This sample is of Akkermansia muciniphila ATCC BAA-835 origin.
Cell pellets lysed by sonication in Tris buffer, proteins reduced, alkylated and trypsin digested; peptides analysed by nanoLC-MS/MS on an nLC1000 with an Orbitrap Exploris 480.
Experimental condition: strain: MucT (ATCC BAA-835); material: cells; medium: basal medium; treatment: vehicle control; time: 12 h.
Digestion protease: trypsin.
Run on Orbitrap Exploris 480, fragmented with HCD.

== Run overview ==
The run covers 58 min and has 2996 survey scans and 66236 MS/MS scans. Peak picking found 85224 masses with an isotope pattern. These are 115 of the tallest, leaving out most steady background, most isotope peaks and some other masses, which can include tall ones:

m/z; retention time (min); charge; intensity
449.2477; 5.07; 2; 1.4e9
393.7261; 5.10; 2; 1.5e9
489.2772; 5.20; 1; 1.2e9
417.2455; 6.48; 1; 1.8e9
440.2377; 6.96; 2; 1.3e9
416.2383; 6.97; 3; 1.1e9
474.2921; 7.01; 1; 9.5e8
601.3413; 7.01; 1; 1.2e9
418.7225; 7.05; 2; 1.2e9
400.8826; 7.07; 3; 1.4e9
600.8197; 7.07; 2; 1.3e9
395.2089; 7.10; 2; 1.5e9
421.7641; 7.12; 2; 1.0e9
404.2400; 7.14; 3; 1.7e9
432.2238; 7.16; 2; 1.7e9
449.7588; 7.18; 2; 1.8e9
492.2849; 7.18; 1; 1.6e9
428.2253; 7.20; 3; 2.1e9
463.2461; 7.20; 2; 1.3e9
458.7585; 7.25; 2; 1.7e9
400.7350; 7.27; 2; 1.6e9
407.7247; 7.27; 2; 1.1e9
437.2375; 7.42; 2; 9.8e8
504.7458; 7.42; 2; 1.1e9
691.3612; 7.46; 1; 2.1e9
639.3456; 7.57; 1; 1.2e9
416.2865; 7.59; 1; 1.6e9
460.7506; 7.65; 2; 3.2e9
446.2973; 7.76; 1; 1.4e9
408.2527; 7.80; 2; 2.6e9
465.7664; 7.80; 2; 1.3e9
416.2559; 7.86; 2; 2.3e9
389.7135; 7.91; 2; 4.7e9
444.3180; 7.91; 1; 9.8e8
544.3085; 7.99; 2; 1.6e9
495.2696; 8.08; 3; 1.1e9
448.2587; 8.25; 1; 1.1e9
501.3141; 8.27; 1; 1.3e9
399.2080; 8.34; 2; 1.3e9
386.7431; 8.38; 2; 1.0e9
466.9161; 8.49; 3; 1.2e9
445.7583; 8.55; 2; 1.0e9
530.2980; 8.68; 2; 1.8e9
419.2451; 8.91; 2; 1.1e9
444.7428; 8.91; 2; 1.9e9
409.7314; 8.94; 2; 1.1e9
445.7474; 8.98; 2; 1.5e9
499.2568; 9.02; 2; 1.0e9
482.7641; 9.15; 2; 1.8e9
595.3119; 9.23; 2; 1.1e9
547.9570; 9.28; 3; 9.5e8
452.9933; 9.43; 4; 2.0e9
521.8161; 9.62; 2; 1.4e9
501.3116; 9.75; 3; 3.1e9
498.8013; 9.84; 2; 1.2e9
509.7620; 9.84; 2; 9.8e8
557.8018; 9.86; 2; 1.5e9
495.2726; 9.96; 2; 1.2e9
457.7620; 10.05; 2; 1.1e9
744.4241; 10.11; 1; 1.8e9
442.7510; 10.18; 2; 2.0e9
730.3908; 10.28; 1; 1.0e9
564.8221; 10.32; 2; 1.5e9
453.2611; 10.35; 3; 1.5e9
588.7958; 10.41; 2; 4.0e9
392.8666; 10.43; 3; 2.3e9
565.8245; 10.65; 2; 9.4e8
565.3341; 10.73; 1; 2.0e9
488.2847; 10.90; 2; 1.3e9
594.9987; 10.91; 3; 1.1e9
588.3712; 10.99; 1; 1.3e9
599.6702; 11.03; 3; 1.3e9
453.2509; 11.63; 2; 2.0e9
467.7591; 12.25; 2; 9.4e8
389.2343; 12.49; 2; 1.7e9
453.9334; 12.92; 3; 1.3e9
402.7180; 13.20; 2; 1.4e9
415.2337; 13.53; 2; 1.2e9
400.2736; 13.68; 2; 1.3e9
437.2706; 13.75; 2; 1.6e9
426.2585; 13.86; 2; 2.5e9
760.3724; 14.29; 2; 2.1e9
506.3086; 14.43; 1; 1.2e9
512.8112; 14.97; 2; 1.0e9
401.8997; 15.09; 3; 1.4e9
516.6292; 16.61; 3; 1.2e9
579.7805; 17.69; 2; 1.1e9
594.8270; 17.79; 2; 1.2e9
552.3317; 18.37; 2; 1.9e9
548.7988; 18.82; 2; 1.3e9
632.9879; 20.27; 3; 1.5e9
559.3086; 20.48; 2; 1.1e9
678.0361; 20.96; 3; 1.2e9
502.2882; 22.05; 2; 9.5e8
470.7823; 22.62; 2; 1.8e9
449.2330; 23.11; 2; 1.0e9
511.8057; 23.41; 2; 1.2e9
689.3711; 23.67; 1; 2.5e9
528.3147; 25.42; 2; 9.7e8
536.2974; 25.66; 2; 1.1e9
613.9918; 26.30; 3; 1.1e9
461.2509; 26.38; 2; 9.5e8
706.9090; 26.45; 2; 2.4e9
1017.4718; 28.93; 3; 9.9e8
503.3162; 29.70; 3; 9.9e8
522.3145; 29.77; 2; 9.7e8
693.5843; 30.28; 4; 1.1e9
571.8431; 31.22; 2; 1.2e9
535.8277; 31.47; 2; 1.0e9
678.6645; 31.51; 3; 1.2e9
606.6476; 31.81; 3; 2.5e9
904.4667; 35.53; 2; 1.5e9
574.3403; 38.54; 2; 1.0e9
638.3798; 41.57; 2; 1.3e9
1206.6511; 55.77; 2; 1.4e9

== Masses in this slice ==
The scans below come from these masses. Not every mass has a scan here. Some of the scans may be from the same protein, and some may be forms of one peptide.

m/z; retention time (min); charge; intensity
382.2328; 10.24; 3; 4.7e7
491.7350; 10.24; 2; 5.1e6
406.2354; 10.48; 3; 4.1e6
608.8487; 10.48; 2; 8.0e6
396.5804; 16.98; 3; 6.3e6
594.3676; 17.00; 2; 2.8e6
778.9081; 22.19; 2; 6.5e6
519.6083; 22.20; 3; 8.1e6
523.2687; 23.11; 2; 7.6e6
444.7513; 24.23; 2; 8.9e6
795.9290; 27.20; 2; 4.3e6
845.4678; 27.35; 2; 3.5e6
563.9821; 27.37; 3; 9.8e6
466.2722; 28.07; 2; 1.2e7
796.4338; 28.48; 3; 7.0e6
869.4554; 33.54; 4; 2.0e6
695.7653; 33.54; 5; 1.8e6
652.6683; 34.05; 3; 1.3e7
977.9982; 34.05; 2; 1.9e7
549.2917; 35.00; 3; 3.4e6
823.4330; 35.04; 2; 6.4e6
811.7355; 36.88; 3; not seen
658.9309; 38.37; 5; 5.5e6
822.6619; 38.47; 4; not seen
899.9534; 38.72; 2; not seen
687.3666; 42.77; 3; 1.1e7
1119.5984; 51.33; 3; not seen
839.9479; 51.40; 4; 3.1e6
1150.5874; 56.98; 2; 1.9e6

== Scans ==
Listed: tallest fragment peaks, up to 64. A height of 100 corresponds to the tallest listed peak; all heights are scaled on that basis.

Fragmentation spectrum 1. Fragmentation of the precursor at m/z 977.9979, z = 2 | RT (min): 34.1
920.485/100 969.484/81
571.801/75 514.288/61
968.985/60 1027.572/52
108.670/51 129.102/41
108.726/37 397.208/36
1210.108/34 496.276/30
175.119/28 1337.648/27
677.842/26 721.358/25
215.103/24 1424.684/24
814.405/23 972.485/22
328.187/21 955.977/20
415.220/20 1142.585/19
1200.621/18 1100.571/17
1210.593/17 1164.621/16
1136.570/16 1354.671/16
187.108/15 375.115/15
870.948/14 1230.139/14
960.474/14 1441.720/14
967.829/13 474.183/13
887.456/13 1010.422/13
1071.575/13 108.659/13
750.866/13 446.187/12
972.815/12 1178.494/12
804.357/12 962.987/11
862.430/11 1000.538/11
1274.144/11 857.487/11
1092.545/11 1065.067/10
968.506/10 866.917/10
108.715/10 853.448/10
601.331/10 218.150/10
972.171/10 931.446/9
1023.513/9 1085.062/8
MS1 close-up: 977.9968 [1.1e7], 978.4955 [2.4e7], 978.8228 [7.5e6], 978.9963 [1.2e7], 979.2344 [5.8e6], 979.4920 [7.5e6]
Peak identities: 175.119 y1 +R; 1027.572 y8; 571.801 y9^2+ +D; 1354.671 y11 +PD; 677.842 y11^2+; 1441.720 y12 +S; 721.358 y12^2+; 814.405 y14^2+ +SV; 870.948 y15^2+ +I; 920.485 y16^2+ +V; 215.103 b2 +DV; 328.187 b3 +I; 415.220 b4 +S; 514.288 b5 +V; 1337.648 y11-NH3; 1424.684 y12-NH3; 862.430 y15-NH3^2+; 397.208 b4-H2O; 496.276 b5-H2O; 187.108 a2; 968.985 precursor-H2O^2+; 969.484 precursor-NH3^2+
Assignment: DVISVSPDDTFLTAYRR [99%]
Source protein: inorganic diphosphatase (Amuc_1225, B2URG5)
Further peaks fit a co-eluting peptide: SGDDVMKAMQDALKNKEALNAAEANVAK/3 at m/z 978.16, with 218.150 y2; 375.115 b4; 474.183 b5; 804.357 b8; 887.456 y9; 1000.538 y10; 1071.575 y11; 1200.621 y12

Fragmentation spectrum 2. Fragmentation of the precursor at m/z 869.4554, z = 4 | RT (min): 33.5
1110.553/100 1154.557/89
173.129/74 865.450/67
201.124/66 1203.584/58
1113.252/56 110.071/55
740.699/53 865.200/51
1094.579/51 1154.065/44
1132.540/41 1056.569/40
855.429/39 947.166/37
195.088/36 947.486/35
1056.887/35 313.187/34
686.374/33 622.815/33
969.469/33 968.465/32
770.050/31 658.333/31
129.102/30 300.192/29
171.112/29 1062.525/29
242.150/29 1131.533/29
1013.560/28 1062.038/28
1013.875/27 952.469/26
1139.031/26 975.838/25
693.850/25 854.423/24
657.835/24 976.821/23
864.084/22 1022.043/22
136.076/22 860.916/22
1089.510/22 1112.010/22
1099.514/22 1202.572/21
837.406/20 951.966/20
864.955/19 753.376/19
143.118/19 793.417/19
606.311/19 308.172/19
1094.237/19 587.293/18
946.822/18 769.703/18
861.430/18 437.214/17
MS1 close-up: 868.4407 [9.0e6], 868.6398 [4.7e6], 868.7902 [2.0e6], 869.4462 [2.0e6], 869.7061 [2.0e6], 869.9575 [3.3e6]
Peak identities: 686.374 y12^2+; 1022.043 y19^2+; 946.822 y27^3+; 975.838 y28^3+ +S; 1094.237 y31^3+ +LEI; 1113.252 y32^3+ +G; 195.088 b2 +HG; 308.172 b3 +L; 437.214 b4 +E; 864.955 precursor-H2O^4+; 865.200 precursor-NH3^4+; 110.071 imm. H; 865.450 precursor-NH3^4+ 13C; 1094.579 y31^3+ 13C
Assignment: HGLEISPSSVRPGDSVLLSGDLGRHGMTIMSLR [90%]
Source protein: Hydrogenase expression/formation protein HypE (Amuc_1402, B2UKV3)

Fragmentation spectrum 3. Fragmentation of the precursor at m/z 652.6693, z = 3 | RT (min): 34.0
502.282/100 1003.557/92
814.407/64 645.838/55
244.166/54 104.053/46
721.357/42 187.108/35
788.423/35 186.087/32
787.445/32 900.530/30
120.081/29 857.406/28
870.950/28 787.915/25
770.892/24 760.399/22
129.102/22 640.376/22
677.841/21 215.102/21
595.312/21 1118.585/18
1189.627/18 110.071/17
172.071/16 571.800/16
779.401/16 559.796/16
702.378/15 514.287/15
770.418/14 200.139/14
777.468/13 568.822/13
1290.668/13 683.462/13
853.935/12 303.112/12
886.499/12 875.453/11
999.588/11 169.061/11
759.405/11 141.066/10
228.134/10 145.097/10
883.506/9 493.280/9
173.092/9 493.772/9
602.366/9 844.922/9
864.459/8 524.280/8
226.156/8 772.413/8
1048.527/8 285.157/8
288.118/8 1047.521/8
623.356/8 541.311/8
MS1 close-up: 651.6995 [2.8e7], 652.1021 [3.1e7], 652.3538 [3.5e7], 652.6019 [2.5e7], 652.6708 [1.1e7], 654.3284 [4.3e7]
Peak identities: 571.800 y9^2+; 677.841 y11^2+ +PD; 721.357 y12^2+ +S; 770.892 y13^2+ +V; 814.407 y14^2+ +S; 870.950 y15^2+ +I; 215.102 b2 +DV; 514.287 b5 +ISV; 187.108 a2; 120.081 imm. F
Assignment: DVISVSPDDTFLTAYRR at M+1 [90%]
Source protein: inorganic diphosphatase (Amuc_1225, B2URG5)

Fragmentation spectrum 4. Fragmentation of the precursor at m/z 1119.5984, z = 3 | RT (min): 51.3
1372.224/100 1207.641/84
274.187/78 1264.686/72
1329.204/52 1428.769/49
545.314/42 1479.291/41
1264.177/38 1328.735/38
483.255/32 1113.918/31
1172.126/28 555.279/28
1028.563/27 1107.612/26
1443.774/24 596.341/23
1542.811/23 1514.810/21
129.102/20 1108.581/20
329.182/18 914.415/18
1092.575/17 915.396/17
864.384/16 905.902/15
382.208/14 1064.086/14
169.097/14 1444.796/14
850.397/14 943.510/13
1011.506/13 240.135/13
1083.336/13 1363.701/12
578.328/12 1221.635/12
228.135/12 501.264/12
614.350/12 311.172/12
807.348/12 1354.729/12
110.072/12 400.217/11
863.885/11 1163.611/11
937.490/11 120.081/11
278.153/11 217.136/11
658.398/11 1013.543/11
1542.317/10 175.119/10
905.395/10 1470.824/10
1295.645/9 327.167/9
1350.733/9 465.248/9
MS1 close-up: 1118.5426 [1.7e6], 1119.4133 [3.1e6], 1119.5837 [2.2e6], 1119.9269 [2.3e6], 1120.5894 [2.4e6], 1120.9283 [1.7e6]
Peak identities: 175.119 y1 +R; 274.187 y2 +V; 1028.563 y18^2+; 1064.086 y19^2+ +A; 1107.612 y20^2+ +S; 1172.126 y21^2+ +E; 1207.641 y22^2+ +A; 1264.177 y23^2+ +I; 1372.224 y25^2+ +SE; 1428.769 y26^2+ +L; 1479.291 y27^2+ +T; 1514.810 y28^2+ +A; 228.135 b3 +GGL; 329.182 b4 +T; 400.217 b5 +A; 501.264 b6 +T; 614.350 b7 +L; 943.510 b10 +SEI; 1542.317 b30^2+; 1163.611 y21-NH3^2+; 1363.701 y25-NH3^2+; 311.172 b4-H2O; 382.208 b5-H2O; 483.255 b6-H2O; 596.341 b7-H2O; 1113.918 precursor-NH3^3+; 1264.686 y23^2+ 13C; 1542.811 b30^2+ 13C
Assignment: GGLTATLSEIAESAGLTVKLNEMSIPVREDVR [90%]
Source protein: Hydrogenase expression/formation protein HypE (Amuc_1402, B2UKV3)

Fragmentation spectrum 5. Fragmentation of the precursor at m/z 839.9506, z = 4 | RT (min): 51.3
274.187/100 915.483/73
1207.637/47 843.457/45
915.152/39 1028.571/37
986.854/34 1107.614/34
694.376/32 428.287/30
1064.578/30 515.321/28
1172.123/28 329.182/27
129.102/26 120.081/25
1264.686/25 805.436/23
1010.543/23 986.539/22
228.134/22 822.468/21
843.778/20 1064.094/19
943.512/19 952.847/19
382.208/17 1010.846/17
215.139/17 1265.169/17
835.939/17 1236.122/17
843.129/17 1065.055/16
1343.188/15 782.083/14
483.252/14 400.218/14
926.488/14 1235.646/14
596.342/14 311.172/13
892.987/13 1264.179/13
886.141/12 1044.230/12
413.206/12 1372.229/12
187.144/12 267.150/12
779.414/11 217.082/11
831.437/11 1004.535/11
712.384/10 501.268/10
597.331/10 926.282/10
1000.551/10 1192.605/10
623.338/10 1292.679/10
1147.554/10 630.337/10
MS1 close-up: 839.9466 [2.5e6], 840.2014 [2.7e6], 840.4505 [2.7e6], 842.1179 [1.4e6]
Same neutral mass as scan 4, at another charge and at about the same time. Recurring here: scan 4's y2, y18^2+, y19^2+, y20^2+, y21^2+, y22^2+, y23^2+ and y25^2+.
Peak identities: 274.187 y2 +VR; 779.414 y13^2+; 843.457 y14^2+ +K; 892.987 y15^2+ +V; 1028.571 y18^2+ +GLT; 1064.094 y19^2+ +A; 1107.614 y20^2+ +S; 1172.123 y21^2+ +E; 1207.637 y22^2+ +A; 805.436 y22^3+; 1264.179 y23^2+ +I; 843.129 y23^3+; 886.141 y24^3+ +E; 1372.229 y25^2+ +S; 915.152 y25^3+; 952.847 y26^3+ +L; 986.539 y27^3+ +T; 228.134 b3 +GGL; 329.182 b4 +T; 400.218 b5 +A; 501.268 b6 +T; 943.512 b10; 1292.679 b26^2+; 311.172 b4-H2O; 382.208 b5-H2O; 483.252 b6-H2O; 596.342 b7-H2O; 1235.646 b25-NH3^2+; 187.144 int LT-CO; 215.139 int LT; 217.082 int SE; 915.483 y25^3+ 13C; 1264.686 y23^2+ 13C
Assignment: GGLTATLSEIAESAGLTVKLNEMSIPVREDVR [99%]
Source protein: Hydrogenase expression/formation protein HypE (Amuc_1402, B2UKV3)

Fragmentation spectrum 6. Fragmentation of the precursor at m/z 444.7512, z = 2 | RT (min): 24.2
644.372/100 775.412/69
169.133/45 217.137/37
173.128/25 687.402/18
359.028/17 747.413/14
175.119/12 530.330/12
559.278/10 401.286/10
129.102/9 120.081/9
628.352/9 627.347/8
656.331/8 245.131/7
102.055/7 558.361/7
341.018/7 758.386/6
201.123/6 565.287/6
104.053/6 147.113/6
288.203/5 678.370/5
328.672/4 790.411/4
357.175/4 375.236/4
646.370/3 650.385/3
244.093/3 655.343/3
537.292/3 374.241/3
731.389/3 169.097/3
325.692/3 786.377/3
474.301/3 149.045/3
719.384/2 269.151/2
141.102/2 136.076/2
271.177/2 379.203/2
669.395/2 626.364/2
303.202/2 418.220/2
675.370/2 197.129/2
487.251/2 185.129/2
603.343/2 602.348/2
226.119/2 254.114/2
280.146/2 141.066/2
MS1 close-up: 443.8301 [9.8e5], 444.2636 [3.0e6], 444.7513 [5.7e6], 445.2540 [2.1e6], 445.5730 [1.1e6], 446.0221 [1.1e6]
Peak identities: 175.119 y1 +R; 288.203 y2 +I; 401.286 y3 +L; 530.330 y4 +E; 644.372 y5 +N; 775.412 y6 +M; 245.131 b2 +LM; 271.177 y2-NH3; 626.364 y5-H2O; 627.347 y5-NH3; 758.386 y6-NH3; 379.203 y6-H2O^2+; 217.137 a2; 244.093 int NE; 357.175 int NEL; 102.055 imm. E; 104.053 imm. M
Assignment: LMNELIR [95%]
Source protein: Hydrogenase expression/formation protein HypE (Amuc_1402, B2UKV3)
Further peaks fit a co-eluting peptide: FRNFLPPESAR/3 at m/z 445.24, with 418.220 b3; 565.287 b4; 656.331 y6; 678.370 b5

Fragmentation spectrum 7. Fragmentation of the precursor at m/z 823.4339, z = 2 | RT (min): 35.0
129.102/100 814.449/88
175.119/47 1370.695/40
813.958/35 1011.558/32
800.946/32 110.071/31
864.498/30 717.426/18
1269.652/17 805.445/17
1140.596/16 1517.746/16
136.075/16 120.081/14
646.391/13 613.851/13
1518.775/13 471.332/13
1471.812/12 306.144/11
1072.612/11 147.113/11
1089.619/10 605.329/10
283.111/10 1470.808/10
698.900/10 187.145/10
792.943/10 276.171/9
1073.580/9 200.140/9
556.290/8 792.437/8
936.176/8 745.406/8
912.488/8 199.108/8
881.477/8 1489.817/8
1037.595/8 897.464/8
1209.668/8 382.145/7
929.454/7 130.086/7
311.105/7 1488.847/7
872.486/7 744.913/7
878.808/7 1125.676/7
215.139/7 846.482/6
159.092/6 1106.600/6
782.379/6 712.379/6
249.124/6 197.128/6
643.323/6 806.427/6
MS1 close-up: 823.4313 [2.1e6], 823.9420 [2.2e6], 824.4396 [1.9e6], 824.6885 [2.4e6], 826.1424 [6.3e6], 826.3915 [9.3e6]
Peak identities: 175.119 y1 +R; 646.391 y6; 717.426 y7 +A; 864.498 y8 +F; 1011.558 y9 +F; 1140.596 y10 +E; 1269.652 y11 +E; 1370.695 y12 +T; 1517.746 y13 +F; 276.171 b2 +KF; 782.379 b6; 929.454 b7 +F; 846.482 y8-H2O; 120.081 imm. F
Assignment: KFTEEFFATGSLLR [99%]
Source protein: inorganic diphosphatase (Amuc_1225, B2URG5)

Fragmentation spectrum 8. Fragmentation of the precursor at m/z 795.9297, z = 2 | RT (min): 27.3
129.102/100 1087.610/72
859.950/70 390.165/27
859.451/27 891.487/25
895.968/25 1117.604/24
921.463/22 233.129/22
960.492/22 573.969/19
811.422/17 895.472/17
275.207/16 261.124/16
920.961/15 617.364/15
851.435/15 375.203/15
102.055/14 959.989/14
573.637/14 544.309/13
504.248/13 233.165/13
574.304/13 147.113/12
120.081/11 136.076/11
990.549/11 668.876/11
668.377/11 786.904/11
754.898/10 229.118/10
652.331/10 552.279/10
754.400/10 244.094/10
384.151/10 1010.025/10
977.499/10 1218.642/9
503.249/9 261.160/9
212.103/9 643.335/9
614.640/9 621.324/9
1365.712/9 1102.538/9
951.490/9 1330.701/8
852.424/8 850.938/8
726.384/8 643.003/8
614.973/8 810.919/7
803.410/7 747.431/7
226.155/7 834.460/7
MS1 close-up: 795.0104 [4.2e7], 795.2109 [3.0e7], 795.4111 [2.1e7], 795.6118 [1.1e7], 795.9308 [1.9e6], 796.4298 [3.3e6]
Peak identities: 747.431 y7; 834.460 y8 +S; 891.487 y9 +G; 990.549 y10 +V; 1087.610 y11 +P; 544.309 y11^2+; 1330.701 y13 +NE; 261.160 b2 +FL; 375.203 b3 +N; 504.248 b4 +E; 233.165 a2; 102.055 imm. E; 120.081 imm. F
Assignment: FLNEPVGSTSTLVAR [99%]
Source protein: inorganic diphosphatase (Amuc_1225, B2URG5)

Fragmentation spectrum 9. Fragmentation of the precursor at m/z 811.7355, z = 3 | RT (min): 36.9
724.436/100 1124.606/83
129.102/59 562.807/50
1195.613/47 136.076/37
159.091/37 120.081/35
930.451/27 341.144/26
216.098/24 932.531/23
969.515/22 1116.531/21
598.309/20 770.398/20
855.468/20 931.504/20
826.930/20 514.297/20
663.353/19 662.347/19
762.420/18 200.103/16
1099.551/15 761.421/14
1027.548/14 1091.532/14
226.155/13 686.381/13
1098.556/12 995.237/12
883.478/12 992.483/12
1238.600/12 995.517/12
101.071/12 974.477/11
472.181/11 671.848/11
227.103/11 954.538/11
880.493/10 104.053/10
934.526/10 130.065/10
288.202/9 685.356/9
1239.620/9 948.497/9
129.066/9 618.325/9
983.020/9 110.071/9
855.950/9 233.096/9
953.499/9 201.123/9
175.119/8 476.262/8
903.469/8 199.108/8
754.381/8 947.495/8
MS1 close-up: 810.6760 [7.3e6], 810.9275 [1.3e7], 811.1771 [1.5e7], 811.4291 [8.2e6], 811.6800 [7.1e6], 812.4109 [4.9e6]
Peak identities: 175.119 y1 +R; 288.202 y2 +L; 514.297 y4 +PE; 724.436 y6 +PL; 855.468 y7 +M; 969.515 y8 +N; 1098.556 y9 +E; 1195.613 y10 +P; 598.309 y10^2+; 671.848 y11^2+ +F; 1091.532 b9; 1238.600 b10 +F; 476.262 y8-H2O^2+; 341.144 int PEN; 101.071 imm. Q; 104.053 imm. M; 120.081 imm. F; 136.076 imm. Y; 1099.551 y9 13C
Assignment: EQVQKDYTVFPENMPLPELR [90%]
Source protein: inorganic diphosphatase (Amuc_1225, B2URG5)

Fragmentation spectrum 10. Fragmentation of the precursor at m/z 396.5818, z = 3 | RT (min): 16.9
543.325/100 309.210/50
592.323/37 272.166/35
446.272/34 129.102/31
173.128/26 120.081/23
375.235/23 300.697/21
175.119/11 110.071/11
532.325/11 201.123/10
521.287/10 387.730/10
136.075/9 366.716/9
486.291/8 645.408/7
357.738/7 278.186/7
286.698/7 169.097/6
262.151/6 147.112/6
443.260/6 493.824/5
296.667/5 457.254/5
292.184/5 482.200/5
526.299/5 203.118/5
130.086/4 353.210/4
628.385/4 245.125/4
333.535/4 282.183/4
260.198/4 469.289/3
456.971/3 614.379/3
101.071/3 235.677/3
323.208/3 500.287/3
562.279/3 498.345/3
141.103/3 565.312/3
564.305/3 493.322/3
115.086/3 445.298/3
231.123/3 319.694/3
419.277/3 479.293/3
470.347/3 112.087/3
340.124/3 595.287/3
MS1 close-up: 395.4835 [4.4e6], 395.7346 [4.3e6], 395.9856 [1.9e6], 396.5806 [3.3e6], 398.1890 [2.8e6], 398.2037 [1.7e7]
Peak identities: 175.119 y1 +R; 262.151 y2 +S; 375.235 y3 +I; 446.272 y4 +A; 543.325 y5 +P; 272.166 y5^2+; 129.102 b2^2+ +KK; 498.345 b4 +QL; 645.408 b5 +F; 323.208 b5^2+; 245.125 y2-NH3; 526.299 y5-NH3; 628.385 b5-NH3; 470.347 a4; 141.103 int PA-CO; 169.097 int PA; 173.128 int IS-CO; 201.123 int IS; 282.183 int PAI; 101.071 imm. Q; 112.087 imm. R-NH3; 120.081 imm. F
Assignment: KKQLFPAISR [99%]
Source protein: inorganic diphosphatase (Amuc_1225, B2URG5)

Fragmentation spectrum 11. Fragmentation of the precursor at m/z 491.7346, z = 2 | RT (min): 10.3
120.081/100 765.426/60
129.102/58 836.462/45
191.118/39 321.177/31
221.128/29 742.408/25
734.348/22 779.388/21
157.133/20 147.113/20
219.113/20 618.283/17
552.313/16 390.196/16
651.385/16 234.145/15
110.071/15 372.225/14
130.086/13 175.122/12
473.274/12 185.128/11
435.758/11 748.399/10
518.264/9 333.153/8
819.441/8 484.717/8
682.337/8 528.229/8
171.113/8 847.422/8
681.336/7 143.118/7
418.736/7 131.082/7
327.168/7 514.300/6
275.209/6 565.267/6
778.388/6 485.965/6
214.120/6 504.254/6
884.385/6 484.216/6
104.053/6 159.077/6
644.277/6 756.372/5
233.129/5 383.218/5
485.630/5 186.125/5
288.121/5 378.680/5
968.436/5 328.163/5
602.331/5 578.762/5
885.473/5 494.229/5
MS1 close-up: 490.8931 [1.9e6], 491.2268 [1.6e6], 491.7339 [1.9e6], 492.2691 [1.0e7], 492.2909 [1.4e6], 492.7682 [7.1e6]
Peak identities: 147.113 y1 +K; 504.254 y4 +YGH; 734.348 y6 +TE; 129.102 y1-H2O; 130.086 y1-NH3; 221.128 a2; 110.071 imm. H; 120.081 imm. F
Assignment: TFTEYGHK [90%]
Source protein: inorganic diphosphatase (Amuc_1225, B2URG5)
Further peaks fit a co-eluting peptide: FANVNYKK/2 at m/z 492.27, with 219.113 b2; 275.209 y2; 333.153 b3; 552.313 y4; 651.385 y5; 765.426 y6; 836.462 y7

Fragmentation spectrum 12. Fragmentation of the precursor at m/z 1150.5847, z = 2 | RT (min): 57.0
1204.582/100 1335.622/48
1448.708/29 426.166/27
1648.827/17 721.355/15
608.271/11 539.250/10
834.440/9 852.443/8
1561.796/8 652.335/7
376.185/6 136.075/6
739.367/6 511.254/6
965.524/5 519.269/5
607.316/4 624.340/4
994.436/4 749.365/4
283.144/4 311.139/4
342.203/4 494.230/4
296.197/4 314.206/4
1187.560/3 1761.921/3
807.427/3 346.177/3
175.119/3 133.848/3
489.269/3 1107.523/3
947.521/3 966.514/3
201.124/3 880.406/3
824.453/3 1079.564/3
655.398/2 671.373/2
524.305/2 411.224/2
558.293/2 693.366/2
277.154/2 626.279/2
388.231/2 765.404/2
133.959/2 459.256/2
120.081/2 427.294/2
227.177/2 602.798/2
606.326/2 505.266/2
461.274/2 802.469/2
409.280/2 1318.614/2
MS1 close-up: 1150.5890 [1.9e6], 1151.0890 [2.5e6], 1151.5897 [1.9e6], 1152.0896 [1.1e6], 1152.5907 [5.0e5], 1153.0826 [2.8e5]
Peak identities: 175.119 y1 +R; 388.231 y3 +NV; 519.269 y4 +M; 749.365 y6 +TE; 880.406 y7 +M; 994.436 y8 +N; 1107.523 y9 +L; 1204.582 y10 +P; 602.798 y10^2+; 1335.622 y11 +M; 1448.708 y12 +L; 1561.796 y13 +L; 1648.827 y14 +S; 1761.921 y15 +L; 311.139 b2 +YF; 426.166 b3 +D; 539.250 b4 +L; 652.335 b5 +L; 739.367 b6 +S; 852.443 b7 +L; 965.524 b8 +L; 1187.560 y10-NH3; 1318.614 y11-NH3; 721.355 b6-H2O; 834.440 b7-H2O; 947.521 b8-H2O; 283.144 a2; 511.254 a4; 624.340 a5; 824.453 a7; 201.124 int LS; 227.177 int LL; 296.197 int LLS-H2O; 314.206 int LLS; 342.203 int DLL; 376.185 int FDL; 427.294 int LLSL; 489.269 int FDLL; 120.081 imm. F; 136.075 imm. Y
Assignment: YFDLLSLLMPLNMTEMNVR [99%]
Source protein: inorganic diphosphatase (Amuc_1225, B2URG5)

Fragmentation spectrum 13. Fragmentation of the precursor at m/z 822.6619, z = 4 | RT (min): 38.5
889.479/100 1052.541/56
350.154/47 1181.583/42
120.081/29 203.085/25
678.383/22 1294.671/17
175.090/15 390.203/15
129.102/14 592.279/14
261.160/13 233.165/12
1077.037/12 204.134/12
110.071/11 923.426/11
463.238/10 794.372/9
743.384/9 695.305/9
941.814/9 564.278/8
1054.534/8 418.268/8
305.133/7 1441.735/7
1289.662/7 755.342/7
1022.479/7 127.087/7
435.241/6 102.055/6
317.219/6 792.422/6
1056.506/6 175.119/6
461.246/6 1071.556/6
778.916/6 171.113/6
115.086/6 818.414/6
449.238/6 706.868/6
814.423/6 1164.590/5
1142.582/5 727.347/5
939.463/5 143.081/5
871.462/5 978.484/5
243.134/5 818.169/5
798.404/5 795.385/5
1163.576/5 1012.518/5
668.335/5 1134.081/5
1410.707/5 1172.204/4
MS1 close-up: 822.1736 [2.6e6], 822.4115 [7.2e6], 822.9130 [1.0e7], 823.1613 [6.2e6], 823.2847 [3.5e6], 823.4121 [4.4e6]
Peak identities: 175.119 y1 +R; 449.238 y3 +HH; 695.305 y5 +MD; 794.372 y6 +V; 923.426 y7 +E; 1022.479 y8 +V; 668.335 y11^2+ +AEI; 939.463 y16^2+; 171.113 b2 +VA; 1410.707 b13; 798.404 b15^2+ +KG; 1012.518 b19^2+; 1077.037 b20^2+ +E; 818.169 precursor-H2O^4+; 818.414 precursor-NH3^4+; 102.055 imm. E; 110.071 imm. H; 120.081 imm. F
Assignment: VALVDHNEFSQAVKGVEEAEIVEVMDHHR [90%]
Source protein: inorganic diphosphatase (Amuc_1225, B2URG5)
Further peaks fit a co-eluting peptide: AMFLEYPNPYTLGK/2 at m/z 822.41, with 203.085 b2; 204.134 y2; 317.219 y3; 350.154 b3; 418.268 y4; 463.238 b4; 592.279 b5; 678.383 y6; 755.342 b6; 792.422 y7; 889.479 y8; 1052.541 y9; 1181.583 y10; 1294.671 y11; 1441.735 y12

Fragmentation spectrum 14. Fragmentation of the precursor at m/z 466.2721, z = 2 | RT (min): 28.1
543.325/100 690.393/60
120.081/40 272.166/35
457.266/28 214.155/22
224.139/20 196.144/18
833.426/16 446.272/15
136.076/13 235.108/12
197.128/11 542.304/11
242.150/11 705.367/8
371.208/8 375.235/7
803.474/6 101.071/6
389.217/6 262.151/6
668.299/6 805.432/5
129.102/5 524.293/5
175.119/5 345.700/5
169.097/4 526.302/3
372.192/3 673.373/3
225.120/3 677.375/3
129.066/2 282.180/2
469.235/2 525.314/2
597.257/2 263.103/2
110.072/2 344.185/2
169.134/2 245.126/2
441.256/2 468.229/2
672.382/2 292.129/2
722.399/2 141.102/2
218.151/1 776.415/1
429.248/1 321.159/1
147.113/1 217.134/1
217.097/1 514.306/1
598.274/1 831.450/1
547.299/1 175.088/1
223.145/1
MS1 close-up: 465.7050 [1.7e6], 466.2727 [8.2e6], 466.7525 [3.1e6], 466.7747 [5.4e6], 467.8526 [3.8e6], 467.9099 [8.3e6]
Against scan 10, the neutral mass is about 256.19 Da lighter. The peaks in common include scan 10's y1, y2, y3, y4, y5 and y5^2+. Shifted by that mass: that scan's b4 to 242.150 (b2 here), b5 to 389.217 (b3 here).
Peak identities: 175.119 y1 +R; 262.151 y2 +S; 375.235 y3 +I; 446.272 y4 +A; 543.325 y5 +P; 272.166 y5^2+; 690.393 y6 +F; 345.700 y6^2+; 803.474 y7 +L; 242.150 b2 +QL; 389.217 b3 +F; 245.126 y2-NH3; 429.248 y4-NH3; 525.314 y5-H2O; 526.302 y5-NH3; 672.382 y6-H2O; 673.373 y6-NH3; 224.139 b2-H2O; 225.120 b2-NH3; 371.208 b3-H2O; 372.192 b3-NH3; 101.071 a1; 214.155 a2; 457.266 precursor-H2O^2+; 141.102 int PA-CO; 169.097 int PA; 282.180 int PAI; 120.081 imm. F
Assignment: QLFPAISR [99%]
Source protein: inorganic diphosphatase (Amuc_1225, B2URG5)

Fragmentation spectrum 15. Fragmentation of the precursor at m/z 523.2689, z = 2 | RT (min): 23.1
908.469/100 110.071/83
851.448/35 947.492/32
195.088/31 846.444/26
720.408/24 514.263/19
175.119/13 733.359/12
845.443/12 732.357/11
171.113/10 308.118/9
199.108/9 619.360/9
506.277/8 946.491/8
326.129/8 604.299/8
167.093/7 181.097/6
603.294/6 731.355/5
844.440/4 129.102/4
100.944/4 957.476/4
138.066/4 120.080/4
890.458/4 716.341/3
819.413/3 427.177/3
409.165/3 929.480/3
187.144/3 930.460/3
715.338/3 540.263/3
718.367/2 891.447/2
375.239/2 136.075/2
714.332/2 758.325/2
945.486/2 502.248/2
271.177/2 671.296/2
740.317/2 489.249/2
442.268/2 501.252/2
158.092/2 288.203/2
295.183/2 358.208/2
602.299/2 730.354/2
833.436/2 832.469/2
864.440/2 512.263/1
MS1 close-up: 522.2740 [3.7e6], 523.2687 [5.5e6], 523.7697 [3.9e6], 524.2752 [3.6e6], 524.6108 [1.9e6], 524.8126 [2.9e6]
Peak identities: 175.119 y1 +R; 288.203 y2 +L; 375.239 y3 +S; 506.277 y4 +M; 619.360 y5 +I; 720.408 y6 +T; 851.448 y7 +M; 908.469 y8 +G; 195.088 b2 +HG; 326.129 b3 +M; 427.177 b4 +T; 540.263 b5 +I; 671.296 b6 +M; 158.092 y1-NH3; 271.177 y2-NH3; 358.208 y3-NH3; 489.249 y4-NH3; 833.436 y7-H2O; 890.458 y8-H2O; 891.447 y8-NH3; 308.118 b3-H2O; 409.165 b4-H2O; 740.317 b7-H2O; 167.093 a2; 512.263 a5; 514.263 precursor-H2O^2+; 110.071 imm. H
Assignment: HGMTIMSLR [99%]
Source protein: Hydrogenase expression/formation protein HypE (Amuc_1402, B2UKV3)

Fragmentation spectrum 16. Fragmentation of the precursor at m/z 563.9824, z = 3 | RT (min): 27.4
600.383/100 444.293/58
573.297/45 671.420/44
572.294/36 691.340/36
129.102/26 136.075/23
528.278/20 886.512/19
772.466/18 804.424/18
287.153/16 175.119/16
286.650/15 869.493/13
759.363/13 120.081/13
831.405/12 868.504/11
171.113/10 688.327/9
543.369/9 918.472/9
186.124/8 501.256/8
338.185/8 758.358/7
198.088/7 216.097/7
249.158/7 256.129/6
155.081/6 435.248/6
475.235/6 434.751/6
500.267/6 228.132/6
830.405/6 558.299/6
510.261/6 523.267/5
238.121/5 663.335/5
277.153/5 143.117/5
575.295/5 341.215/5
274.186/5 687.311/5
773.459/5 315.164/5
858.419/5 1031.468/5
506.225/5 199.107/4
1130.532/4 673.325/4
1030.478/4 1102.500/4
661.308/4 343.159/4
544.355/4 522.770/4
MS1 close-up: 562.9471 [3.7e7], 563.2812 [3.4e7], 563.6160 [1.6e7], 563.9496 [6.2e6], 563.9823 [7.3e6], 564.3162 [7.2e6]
Peak identities: 175.119 y1 +R; 274.186 y2 +V; 444.293 y4 +GI; 600.383 y6 +GV; 671.420 y7 +A; 772.466 y8 +T; 886.512 y9 +N; 186.124 b2 +GK; 528.278 b6; 691.340 b7 +Y; 804.424 b8 +I; 918.472 b9 +N; 510.261 b10^2+ +T; 868.504 y9-H2O; 434.751 y9-H2O^2+; 435.248 y9-NH3^2+; 256.129 b6-NH3^2+; 673.325 b7-H2O; 501.256 b10-H2O^2+; 143.117 int GI-CO; 171.113 int GI; 198.088 int NT-H2O; 216.097 int NT; 228.132 int IN; 249.158 int IY-CO; 277.153 int IY; 343.159 int GDGI; 136.075 imm. Y
Assignment: GKGDGIYINTAGVGIVR [99%]
Source protein: Hydrogenase expression/formation protein HypE (Amuc_1402, B2UKV3)

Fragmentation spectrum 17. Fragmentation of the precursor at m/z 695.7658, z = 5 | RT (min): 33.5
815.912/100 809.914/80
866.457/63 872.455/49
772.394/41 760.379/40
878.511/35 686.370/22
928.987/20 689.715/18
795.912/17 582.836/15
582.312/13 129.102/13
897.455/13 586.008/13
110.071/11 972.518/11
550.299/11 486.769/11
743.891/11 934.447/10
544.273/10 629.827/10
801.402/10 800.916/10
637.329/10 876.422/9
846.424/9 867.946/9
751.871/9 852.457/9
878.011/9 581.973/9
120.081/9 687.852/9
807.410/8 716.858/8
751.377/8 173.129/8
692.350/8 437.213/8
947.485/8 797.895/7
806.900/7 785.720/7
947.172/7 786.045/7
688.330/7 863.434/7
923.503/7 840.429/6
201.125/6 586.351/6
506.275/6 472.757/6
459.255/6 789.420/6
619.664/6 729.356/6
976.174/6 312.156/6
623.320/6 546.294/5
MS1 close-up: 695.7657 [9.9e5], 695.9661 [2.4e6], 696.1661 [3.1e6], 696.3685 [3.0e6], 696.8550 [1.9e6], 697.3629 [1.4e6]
Peak identities: 506.275 y4; 629.827 y11^2+; 686.370 y12^2+ +L; 743.891 y13^2+ +D; 772.394 y14^2+ +G; 815.912 y15^2+ +S; 544.273 y15^3+; 872.455 y16^2+ +L; 581.973 y16^3+; 928.987 y17^2+ +L; 619.664 y17^3+; 437.213 b4; 550.299 b5 +I; 637.329 b6 +S; 582.312 b11^2+; 716.858 b14^2+ +PGD; 760.379 b15^2+ +S; 809.914 b16^2+ +V; 866.457 b17^2+ +L; 806.900 y15-H2O^2+; 751.377 b15-H2O^2+; 751.871 b15-NH3^2+; 800.916 b16-H2O^2+; 801.402 b16-NH3^2+; 692.350 precursor-NH3^5+; 173.129 int IS-CO; 201.125 int IS; 110.071 imm. H
Assignment: HGLEISPSSVRPGDSVLLSGDLGRHGMTIMSLR [90%]
Source protein: Hydrogenase expression/formation protein HypE (Amuc_1402, B2UKV3)

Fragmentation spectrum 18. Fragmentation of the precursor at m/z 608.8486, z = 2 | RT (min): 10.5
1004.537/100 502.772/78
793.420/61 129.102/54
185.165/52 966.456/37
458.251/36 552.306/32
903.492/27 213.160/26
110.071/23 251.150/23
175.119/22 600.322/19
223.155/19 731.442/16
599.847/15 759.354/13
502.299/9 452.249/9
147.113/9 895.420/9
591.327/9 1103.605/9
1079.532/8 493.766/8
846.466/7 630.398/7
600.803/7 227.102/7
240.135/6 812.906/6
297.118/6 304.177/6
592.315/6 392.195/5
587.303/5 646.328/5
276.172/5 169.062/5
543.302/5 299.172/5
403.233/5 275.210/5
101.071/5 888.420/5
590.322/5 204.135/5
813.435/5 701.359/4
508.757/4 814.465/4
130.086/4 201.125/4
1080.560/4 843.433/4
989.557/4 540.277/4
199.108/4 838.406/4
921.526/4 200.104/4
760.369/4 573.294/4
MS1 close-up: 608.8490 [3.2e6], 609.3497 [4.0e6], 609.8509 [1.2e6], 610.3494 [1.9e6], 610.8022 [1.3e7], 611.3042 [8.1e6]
Peak identities: 175.119 y1 +R; 403.233 y3 +VE; 502.299 y4 +V; 630.398 y5 +K; 731.442 y6 +T; 846.466 y7 +D; 903.492 y8 +G; 452.249 y8^2+; 1004.537 y9 +T; 502.772 y9^2+; 1103.605 y10 +V; 552.306 y10^2+; 213.160 b2 +IV; 587.303 b6; 814.465 b8 +KV; 493.766 y9-H2O^2+; 543.302 y10-H2O^2+; 185.165 a2; 599.847 precursor-H2O^2+; 201.125 int VT
Assignment: IVTGDTKVVER [99%]
Source protein: Hydrogenase expression/formation protein HypE (Amuc_1402, B2UKV3)
Further peaks fit a co-eluting peptide: HLAGHQDPWR/2 at m/z 608.80, with 251.150 b2; 458.251 y3; 759.354 b7; 895.420 y7; 966.456 y8; 1079.532 y9

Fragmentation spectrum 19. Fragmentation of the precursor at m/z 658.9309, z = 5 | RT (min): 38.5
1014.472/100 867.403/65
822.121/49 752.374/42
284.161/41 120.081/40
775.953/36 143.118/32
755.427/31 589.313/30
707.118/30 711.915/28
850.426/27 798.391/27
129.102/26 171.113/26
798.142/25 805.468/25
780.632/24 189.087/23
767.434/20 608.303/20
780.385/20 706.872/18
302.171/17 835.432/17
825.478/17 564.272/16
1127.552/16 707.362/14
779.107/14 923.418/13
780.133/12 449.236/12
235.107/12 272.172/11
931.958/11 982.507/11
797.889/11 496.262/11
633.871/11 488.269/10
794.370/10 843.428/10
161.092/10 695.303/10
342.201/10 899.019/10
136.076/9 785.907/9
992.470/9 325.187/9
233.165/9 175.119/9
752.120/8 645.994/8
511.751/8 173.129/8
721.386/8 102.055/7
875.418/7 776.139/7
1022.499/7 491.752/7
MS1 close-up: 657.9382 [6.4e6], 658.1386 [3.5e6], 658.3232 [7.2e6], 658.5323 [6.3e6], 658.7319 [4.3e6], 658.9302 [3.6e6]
Peak identities: 175.119 y1 +R; 449.236 y3 +HH; 564.272 y4 +D; 695.303 y5 +M; 794.370 y6 +V; 923.418 y7 +E; 1022.499 y8 +V; 511.751 y8^2+; 875.418 y15^2+; 171.113 b2 +VA; 143.118 a2; 102.055 imm. E; 120.081 imm. F
Assignment: VALVDHNEFSQAVKGVEEAEIVEVMDHHR at M+3 [85%]
Source protein: inorganic diphosphatase (Amuc_1225, B2URG5)

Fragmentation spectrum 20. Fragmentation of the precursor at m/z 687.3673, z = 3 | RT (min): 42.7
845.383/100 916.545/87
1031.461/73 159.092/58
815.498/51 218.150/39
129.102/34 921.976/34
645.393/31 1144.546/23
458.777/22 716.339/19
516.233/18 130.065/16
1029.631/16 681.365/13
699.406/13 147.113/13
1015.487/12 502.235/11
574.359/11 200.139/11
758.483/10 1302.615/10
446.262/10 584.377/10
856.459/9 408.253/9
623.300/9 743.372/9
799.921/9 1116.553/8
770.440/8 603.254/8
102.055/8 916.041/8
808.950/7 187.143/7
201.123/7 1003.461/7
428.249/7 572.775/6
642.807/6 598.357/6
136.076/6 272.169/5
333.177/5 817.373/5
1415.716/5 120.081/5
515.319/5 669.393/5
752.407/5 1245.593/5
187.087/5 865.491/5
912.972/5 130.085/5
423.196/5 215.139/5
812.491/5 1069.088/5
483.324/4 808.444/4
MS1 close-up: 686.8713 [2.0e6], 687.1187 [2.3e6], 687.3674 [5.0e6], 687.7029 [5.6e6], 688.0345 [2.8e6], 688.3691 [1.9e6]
Peak identities: 147.113 y1 +K; 218.150 y2 +A; 333.177 y3 +D; 446.262 y4 +I; 574.359 y5 +K; 645.393 y6 +A; 758.483 y7 +I; 815.498 y8 +G; 408.253 y8^2+; 916.545 y9 +T; 458.777 y9^2+; 1029.631 y10 +L; 515.319 y10^2+; 603.254 b5; 716.339 b6 +L; 845.383 b7 +E; 423.196 b7^2+; 1031.461 b8 +W; 516.233 b8^2+; 1144.546 b9 +L; 572.775 b9^2+; 1245.593 b10 +T; 623.300 b10^2+; 1302.615 b11 +G; 921.976 b16^2+; 129.102 y1-H2O; 130.085 y1-NH3; 200.139 y2-H2O; 201.123 y2-NH3; 428.249 y4-H2O; 642.807 b11-H2O^2+; 912.972 b16-H2O^2+; 1003.461 a8; 1116.553 a9; 681.365 precursor-H2O^3+; 187.143 int LT-CO; 215.139 int LT; 102.055 imm. E; 159.092 imm. W
Assignment: ADREMLEWLTGIAKIDAK [99%]
Source protein: inorganic diphosphatase (Amuc_1225, B2URG5)

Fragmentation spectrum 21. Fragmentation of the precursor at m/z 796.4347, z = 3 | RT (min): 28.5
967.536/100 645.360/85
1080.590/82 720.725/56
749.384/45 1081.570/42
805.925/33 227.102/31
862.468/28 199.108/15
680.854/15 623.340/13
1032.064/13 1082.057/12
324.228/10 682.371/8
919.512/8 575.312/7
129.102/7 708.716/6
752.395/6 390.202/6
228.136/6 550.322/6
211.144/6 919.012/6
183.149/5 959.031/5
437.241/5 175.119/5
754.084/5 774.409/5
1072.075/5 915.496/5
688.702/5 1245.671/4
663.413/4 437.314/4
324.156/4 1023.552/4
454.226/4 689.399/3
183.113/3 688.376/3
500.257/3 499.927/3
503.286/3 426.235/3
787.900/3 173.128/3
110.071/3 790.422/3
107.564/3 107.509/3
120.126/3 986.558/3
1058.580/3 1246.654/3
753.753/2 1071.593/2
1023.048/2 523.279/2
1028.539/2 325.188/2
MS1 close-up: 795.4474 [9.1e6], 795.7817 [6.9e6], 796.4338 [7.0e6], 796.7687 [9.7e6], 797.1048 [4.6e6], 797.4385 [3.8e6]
Peak identities: 175.119 y1 +R; 523.279 y9^2+; 1245.671 y11 +VT; 623.340 y11^2+; 680.854 y12^2+ +D; 749.384 y13^2+ +H; 805.925 y14^2+ +I; 862.468 y15^2+ +L; 919.012 y16^2+ +I; 967.536 y17^2+ +P; 1032.064 y18^2+ +E; 1080.590 y19^2+ +P; 720.725 y19^3+; 753.753 y20^3+ +V; 228.136 b3 +AGV; 325.188 b4 +P; 454.226 b5 +E; 1028.539 y9-NH3; 959.031 y17-NH3^2+; 1023.048 y18-H2O^2+; 1023.552 y18-NH3^2+; 1072.075 y19-NH3^2+; 426.235 a5; 790.422 precursor-H2O^3+; 183.149 int PI-CO; 199.108 int TP; 211.144 int PI; 227.102 int PE; 324.156 int PEP; 324.228 int PIL; 437.241 int PEPI; 437.314 int PILI; 550.322 int PEPIL; 689.399 int PILIHD; 110.071 imm. H; 754.084 y20^3+ 13C; 919.512 y16^2+ 13C
Assignment: AGVPEPILIHDVTPTAGTIC[Propionamide]RR [65%]
Source protein: inorganic diphosphatase (Amuc_1225, B2URG5), if the peptide is right

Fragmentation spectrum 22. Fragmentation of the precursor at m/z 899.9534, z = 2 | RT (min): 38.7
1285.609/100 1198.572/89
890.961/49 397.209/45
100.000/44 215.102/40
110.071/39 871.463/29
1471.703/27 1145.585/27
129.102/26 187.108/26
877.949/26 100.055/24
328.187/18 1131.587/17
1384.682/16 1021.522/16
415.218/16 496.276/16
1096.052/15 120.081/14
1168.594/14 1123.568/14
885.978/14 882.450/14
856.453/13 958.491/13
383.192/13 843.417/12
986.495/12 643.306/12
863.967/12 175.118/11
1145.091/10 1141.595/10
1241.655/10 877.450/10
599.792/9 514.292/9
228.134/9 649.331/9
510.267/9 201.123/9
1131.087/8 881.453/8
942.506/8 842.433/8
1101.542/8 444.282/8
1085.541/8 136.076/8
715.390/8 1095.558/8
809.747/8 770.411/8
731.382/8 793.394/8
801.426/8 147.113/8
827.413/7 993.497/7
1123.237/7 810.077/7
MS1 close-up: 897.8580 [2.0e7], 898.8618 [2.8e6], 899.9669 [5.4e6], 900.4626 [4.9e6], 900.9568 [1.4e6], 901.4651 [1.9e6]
Against scan 1, the neutral mass is about 156.09 Da lighter. Shared peaks include that scan's b2, b3, b4, b5 and y1. Moved by the same mass, divided by the ion's charge: that scan's y8 to 871.463 (y7 here), y11 to 1198.572 (y10 here), y11^2+ to 599.792 (y10^2+ here), y12 to 1285.609 (y11 here), y12^2+ to 643.306 (y11^2+ here).
Peak identities: 175.118 y1 +R; 510.267 y4 +TAY; 770.411 y6 +FL; 871.463 y7 +T; 986.495 y8 +D; 1198.572 y10 +PD; 599.792 y10^2+; 1285.609 y11 +S; 643.306 y11^2+; 1384.682 y12 +V; 1471.703 y13 +S; 842.433 y15^2+ +VI; 215.102 b2 +DV; 328.187 b3 +I; 415.218 b4 +S; 514.292 b5 +V; 397.209 b4-H2O; 496.276 b5-H2O; 187.108 a2; 201.123 int IS; 120.081 imm. F; 136.076 imm. Y
Assignment: DVISVSPDDTFLTAYR [90%]
Source protein: inorganic diphosphatase (Amuc_1225, B2URG5)

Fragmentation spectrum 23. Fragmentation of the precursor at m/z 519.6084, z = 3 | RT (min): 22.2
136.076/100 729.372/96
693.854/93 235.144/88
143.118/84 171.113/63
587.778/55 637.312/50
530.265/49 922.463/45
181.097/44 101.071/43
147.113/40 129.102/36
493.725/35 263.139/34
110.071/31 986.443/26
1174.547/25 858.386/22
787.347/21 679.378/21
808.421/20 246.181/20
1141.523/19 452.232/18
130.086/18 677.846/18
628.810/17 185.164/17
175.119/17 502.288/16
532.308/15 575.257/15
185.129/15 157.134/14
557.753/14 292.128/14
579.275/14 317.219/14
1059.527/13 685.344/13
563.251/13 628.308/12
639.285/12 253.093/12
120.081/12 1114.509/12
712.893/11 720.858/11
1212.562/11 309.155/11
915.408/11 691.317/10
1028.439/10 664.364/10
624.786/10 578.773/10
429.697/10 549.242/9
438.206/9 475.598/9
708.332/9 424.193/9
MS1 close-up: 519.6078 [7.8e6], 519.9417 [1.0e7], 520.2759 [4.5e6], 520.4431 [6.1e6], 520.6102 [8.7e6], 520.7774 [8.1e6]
Peak identities: 147.113 y1 +K; 246.181 y2 +V; 317.219 y3 +A; 532.308 y5 +SQ; 679.378 y6 +F; 808.421 y7 +E; 922.463 y8 +N; 1059.527 y9 +H; 530.265 y9^2+; 1174.547 y10 +D; 587.778 y10^2+; 637.312 y11^2+ +V; 693.854 y12^2+ +L; 729.372 y13^2+ +A; 171.113 b2 +VA; 129.102 y1-H2O; 130.086 y1-NH3; 578.773 y10-H2O^2+; 628.308 y11-H2O^2+; 685.344 y12-NH3^2+; 720.858 y13-NH3^2+; 143.118 a2; 157.134 int AL-CO; 185.129 int AL; 253.093 int DH; 101.071 imm. Q; 110.071 imm. H; 120.081 imm. F; 579.275 y10-H2O^2+ 13C; 628.810 y11-H2O^2+ 13C
Assignment: VALVDHNEFSQAVK [99%]
Source protein: inorganic diphosphatase (Amuc_1225, B2URG5)

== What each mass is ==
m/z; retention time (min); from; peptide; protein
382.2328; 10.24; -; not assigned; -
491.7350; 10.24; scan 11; TFTEYGHK; inorganic diphosphatase (B2URG5)
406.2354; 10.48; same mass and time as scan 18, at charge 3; IVTGDTKVVER; Hydrogenase expression/formation protein HypE (B2UKV3)
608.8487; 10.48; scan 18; IVTGDTKVVER; Hydrogenase expression/formation protein HypE (B2UKV3)
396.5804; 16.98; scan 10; KKQLFPAISR; inorganic diphosphatase (B2URG5)
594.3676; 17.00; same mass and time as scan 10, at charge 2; KKQLFPAISR; inorganic diphosphatase (B2URG5)
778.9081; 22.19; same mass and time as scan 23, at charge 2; VALVDHNEFSQAVK; inorganic diphosphatase (B2URG5)
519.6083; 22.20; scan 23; VALVDHNEFSQAVK; inorganic diphosphatase (B2URG5)
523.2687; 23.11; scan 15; HGMTIMSLR; Hydrogenase expression/formation protein HypE (B2UKV3)
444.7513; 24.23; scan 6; LMNELIR; Hydrogenase expression/formation protein HypE (B2UKV3)
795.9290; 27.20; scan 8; FLNEPVGSTSTLVAR; inorganic diphosphatase (B2URG5)
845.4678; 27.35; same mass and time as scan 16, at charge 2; GKGDGIYINTAGVGIVR; Hydrogenase expression/formation protein HypE (B2UKV3)
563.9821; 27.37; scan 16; GKGDGIYINTAGVGIVR; Hydrogenase expression/formation protein HypE (B2UKV3)
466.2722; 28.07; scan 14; QLFPAISR; inorganic diphosphatase (B2URG5)
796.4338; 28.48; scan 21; AGVPEPILIHDVTPTAGTIC[Propionamide]RR (uncertain); inorganic diphosphatase (B2URG5), if the peptide is right
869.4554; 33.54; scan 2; HGLEISPSSVRPGDSVLLSGDLGRHGMTIMSLR; Hydrogenase expression/formation protein HypE (B2UKV3)
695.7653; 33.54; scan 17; HGLEISPSSVRPGDSVLLSGDLGRHGMTIMSLR; Hydrogenase expression/formation protein HypE (B2UKV3)
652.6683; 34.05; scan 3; DVISVSPDDTFLTAYRR at M+1; inorganic diphosphatase (B2URG5)
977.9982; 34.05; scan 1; DVISVSPDDTFLTAYRR; inorganic diphosphatase (B2URG5)
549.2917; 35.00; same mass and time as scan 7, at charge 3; KFTEEFFATGSLLR; inorganic diphosphatase (B2URG5)
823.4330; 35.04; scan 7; KFTEEFFATGSLLR; inorganic diphosphatase (B2URG5)
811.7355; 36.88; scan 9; EQVQKDYTVFPENMPLPELR; inorganic diphosphatase (B2URG5)
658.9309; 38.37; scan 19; VALVDHNEFSQAVKGVEEAEIVEVMDHHR at M+3; inorganic diphosphatase (B2URG5)
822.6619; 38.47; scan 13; VALVDHNEFSQAVKGVEEAEIVEVMDHHR; inorganic diphosphatase (B2URG5)
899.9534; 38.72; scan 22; DVISVSPDDTFLTAYR; inorganic diphosphatase (B2URG5)
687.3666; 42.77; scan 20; ADREMLEWLTGIAKIDAK; inorganic diphosphatase (B2URG5)
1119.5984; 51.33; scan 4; GGLTATLSEIAESAGLTVKLNEMSIPVREDVR; Hydrogenase expression/formation protein HypE (B2UKV3)
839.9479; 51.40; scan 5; GGLTATLSEIAESAGLTVKLNEMSIPVREDVR; Hydrogenase expression/formation protein HypE (B2UKV3)
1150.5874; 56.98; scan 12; YFDLLSLLMPLNMTEMNVR; inorganic diphosphatase (B2URG5)

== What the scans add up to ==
- Scans 1, 3, 7, 8, 9, 10, 11, 12, 13, 14, 19, 20, 22 and 23: 12 peptides of inorganic diphosphatase (Amuc_1225, B2URG5). These scans cover residues 83-99, 123-141, 266-285, 323-351, 364-378, 414-445, 460-467 and 549-558 of its 563 residues. Scan 21 may belong here too.
- Scans 2, 4, 5, 6, 15, 16, 17 and 18: 6 peptides of Hydrogenase expression/formation protein HypE (Amuc_1402, B2UKV3). These scans cover residues 24-30, 132-192 and 231-262 of its 344 residues.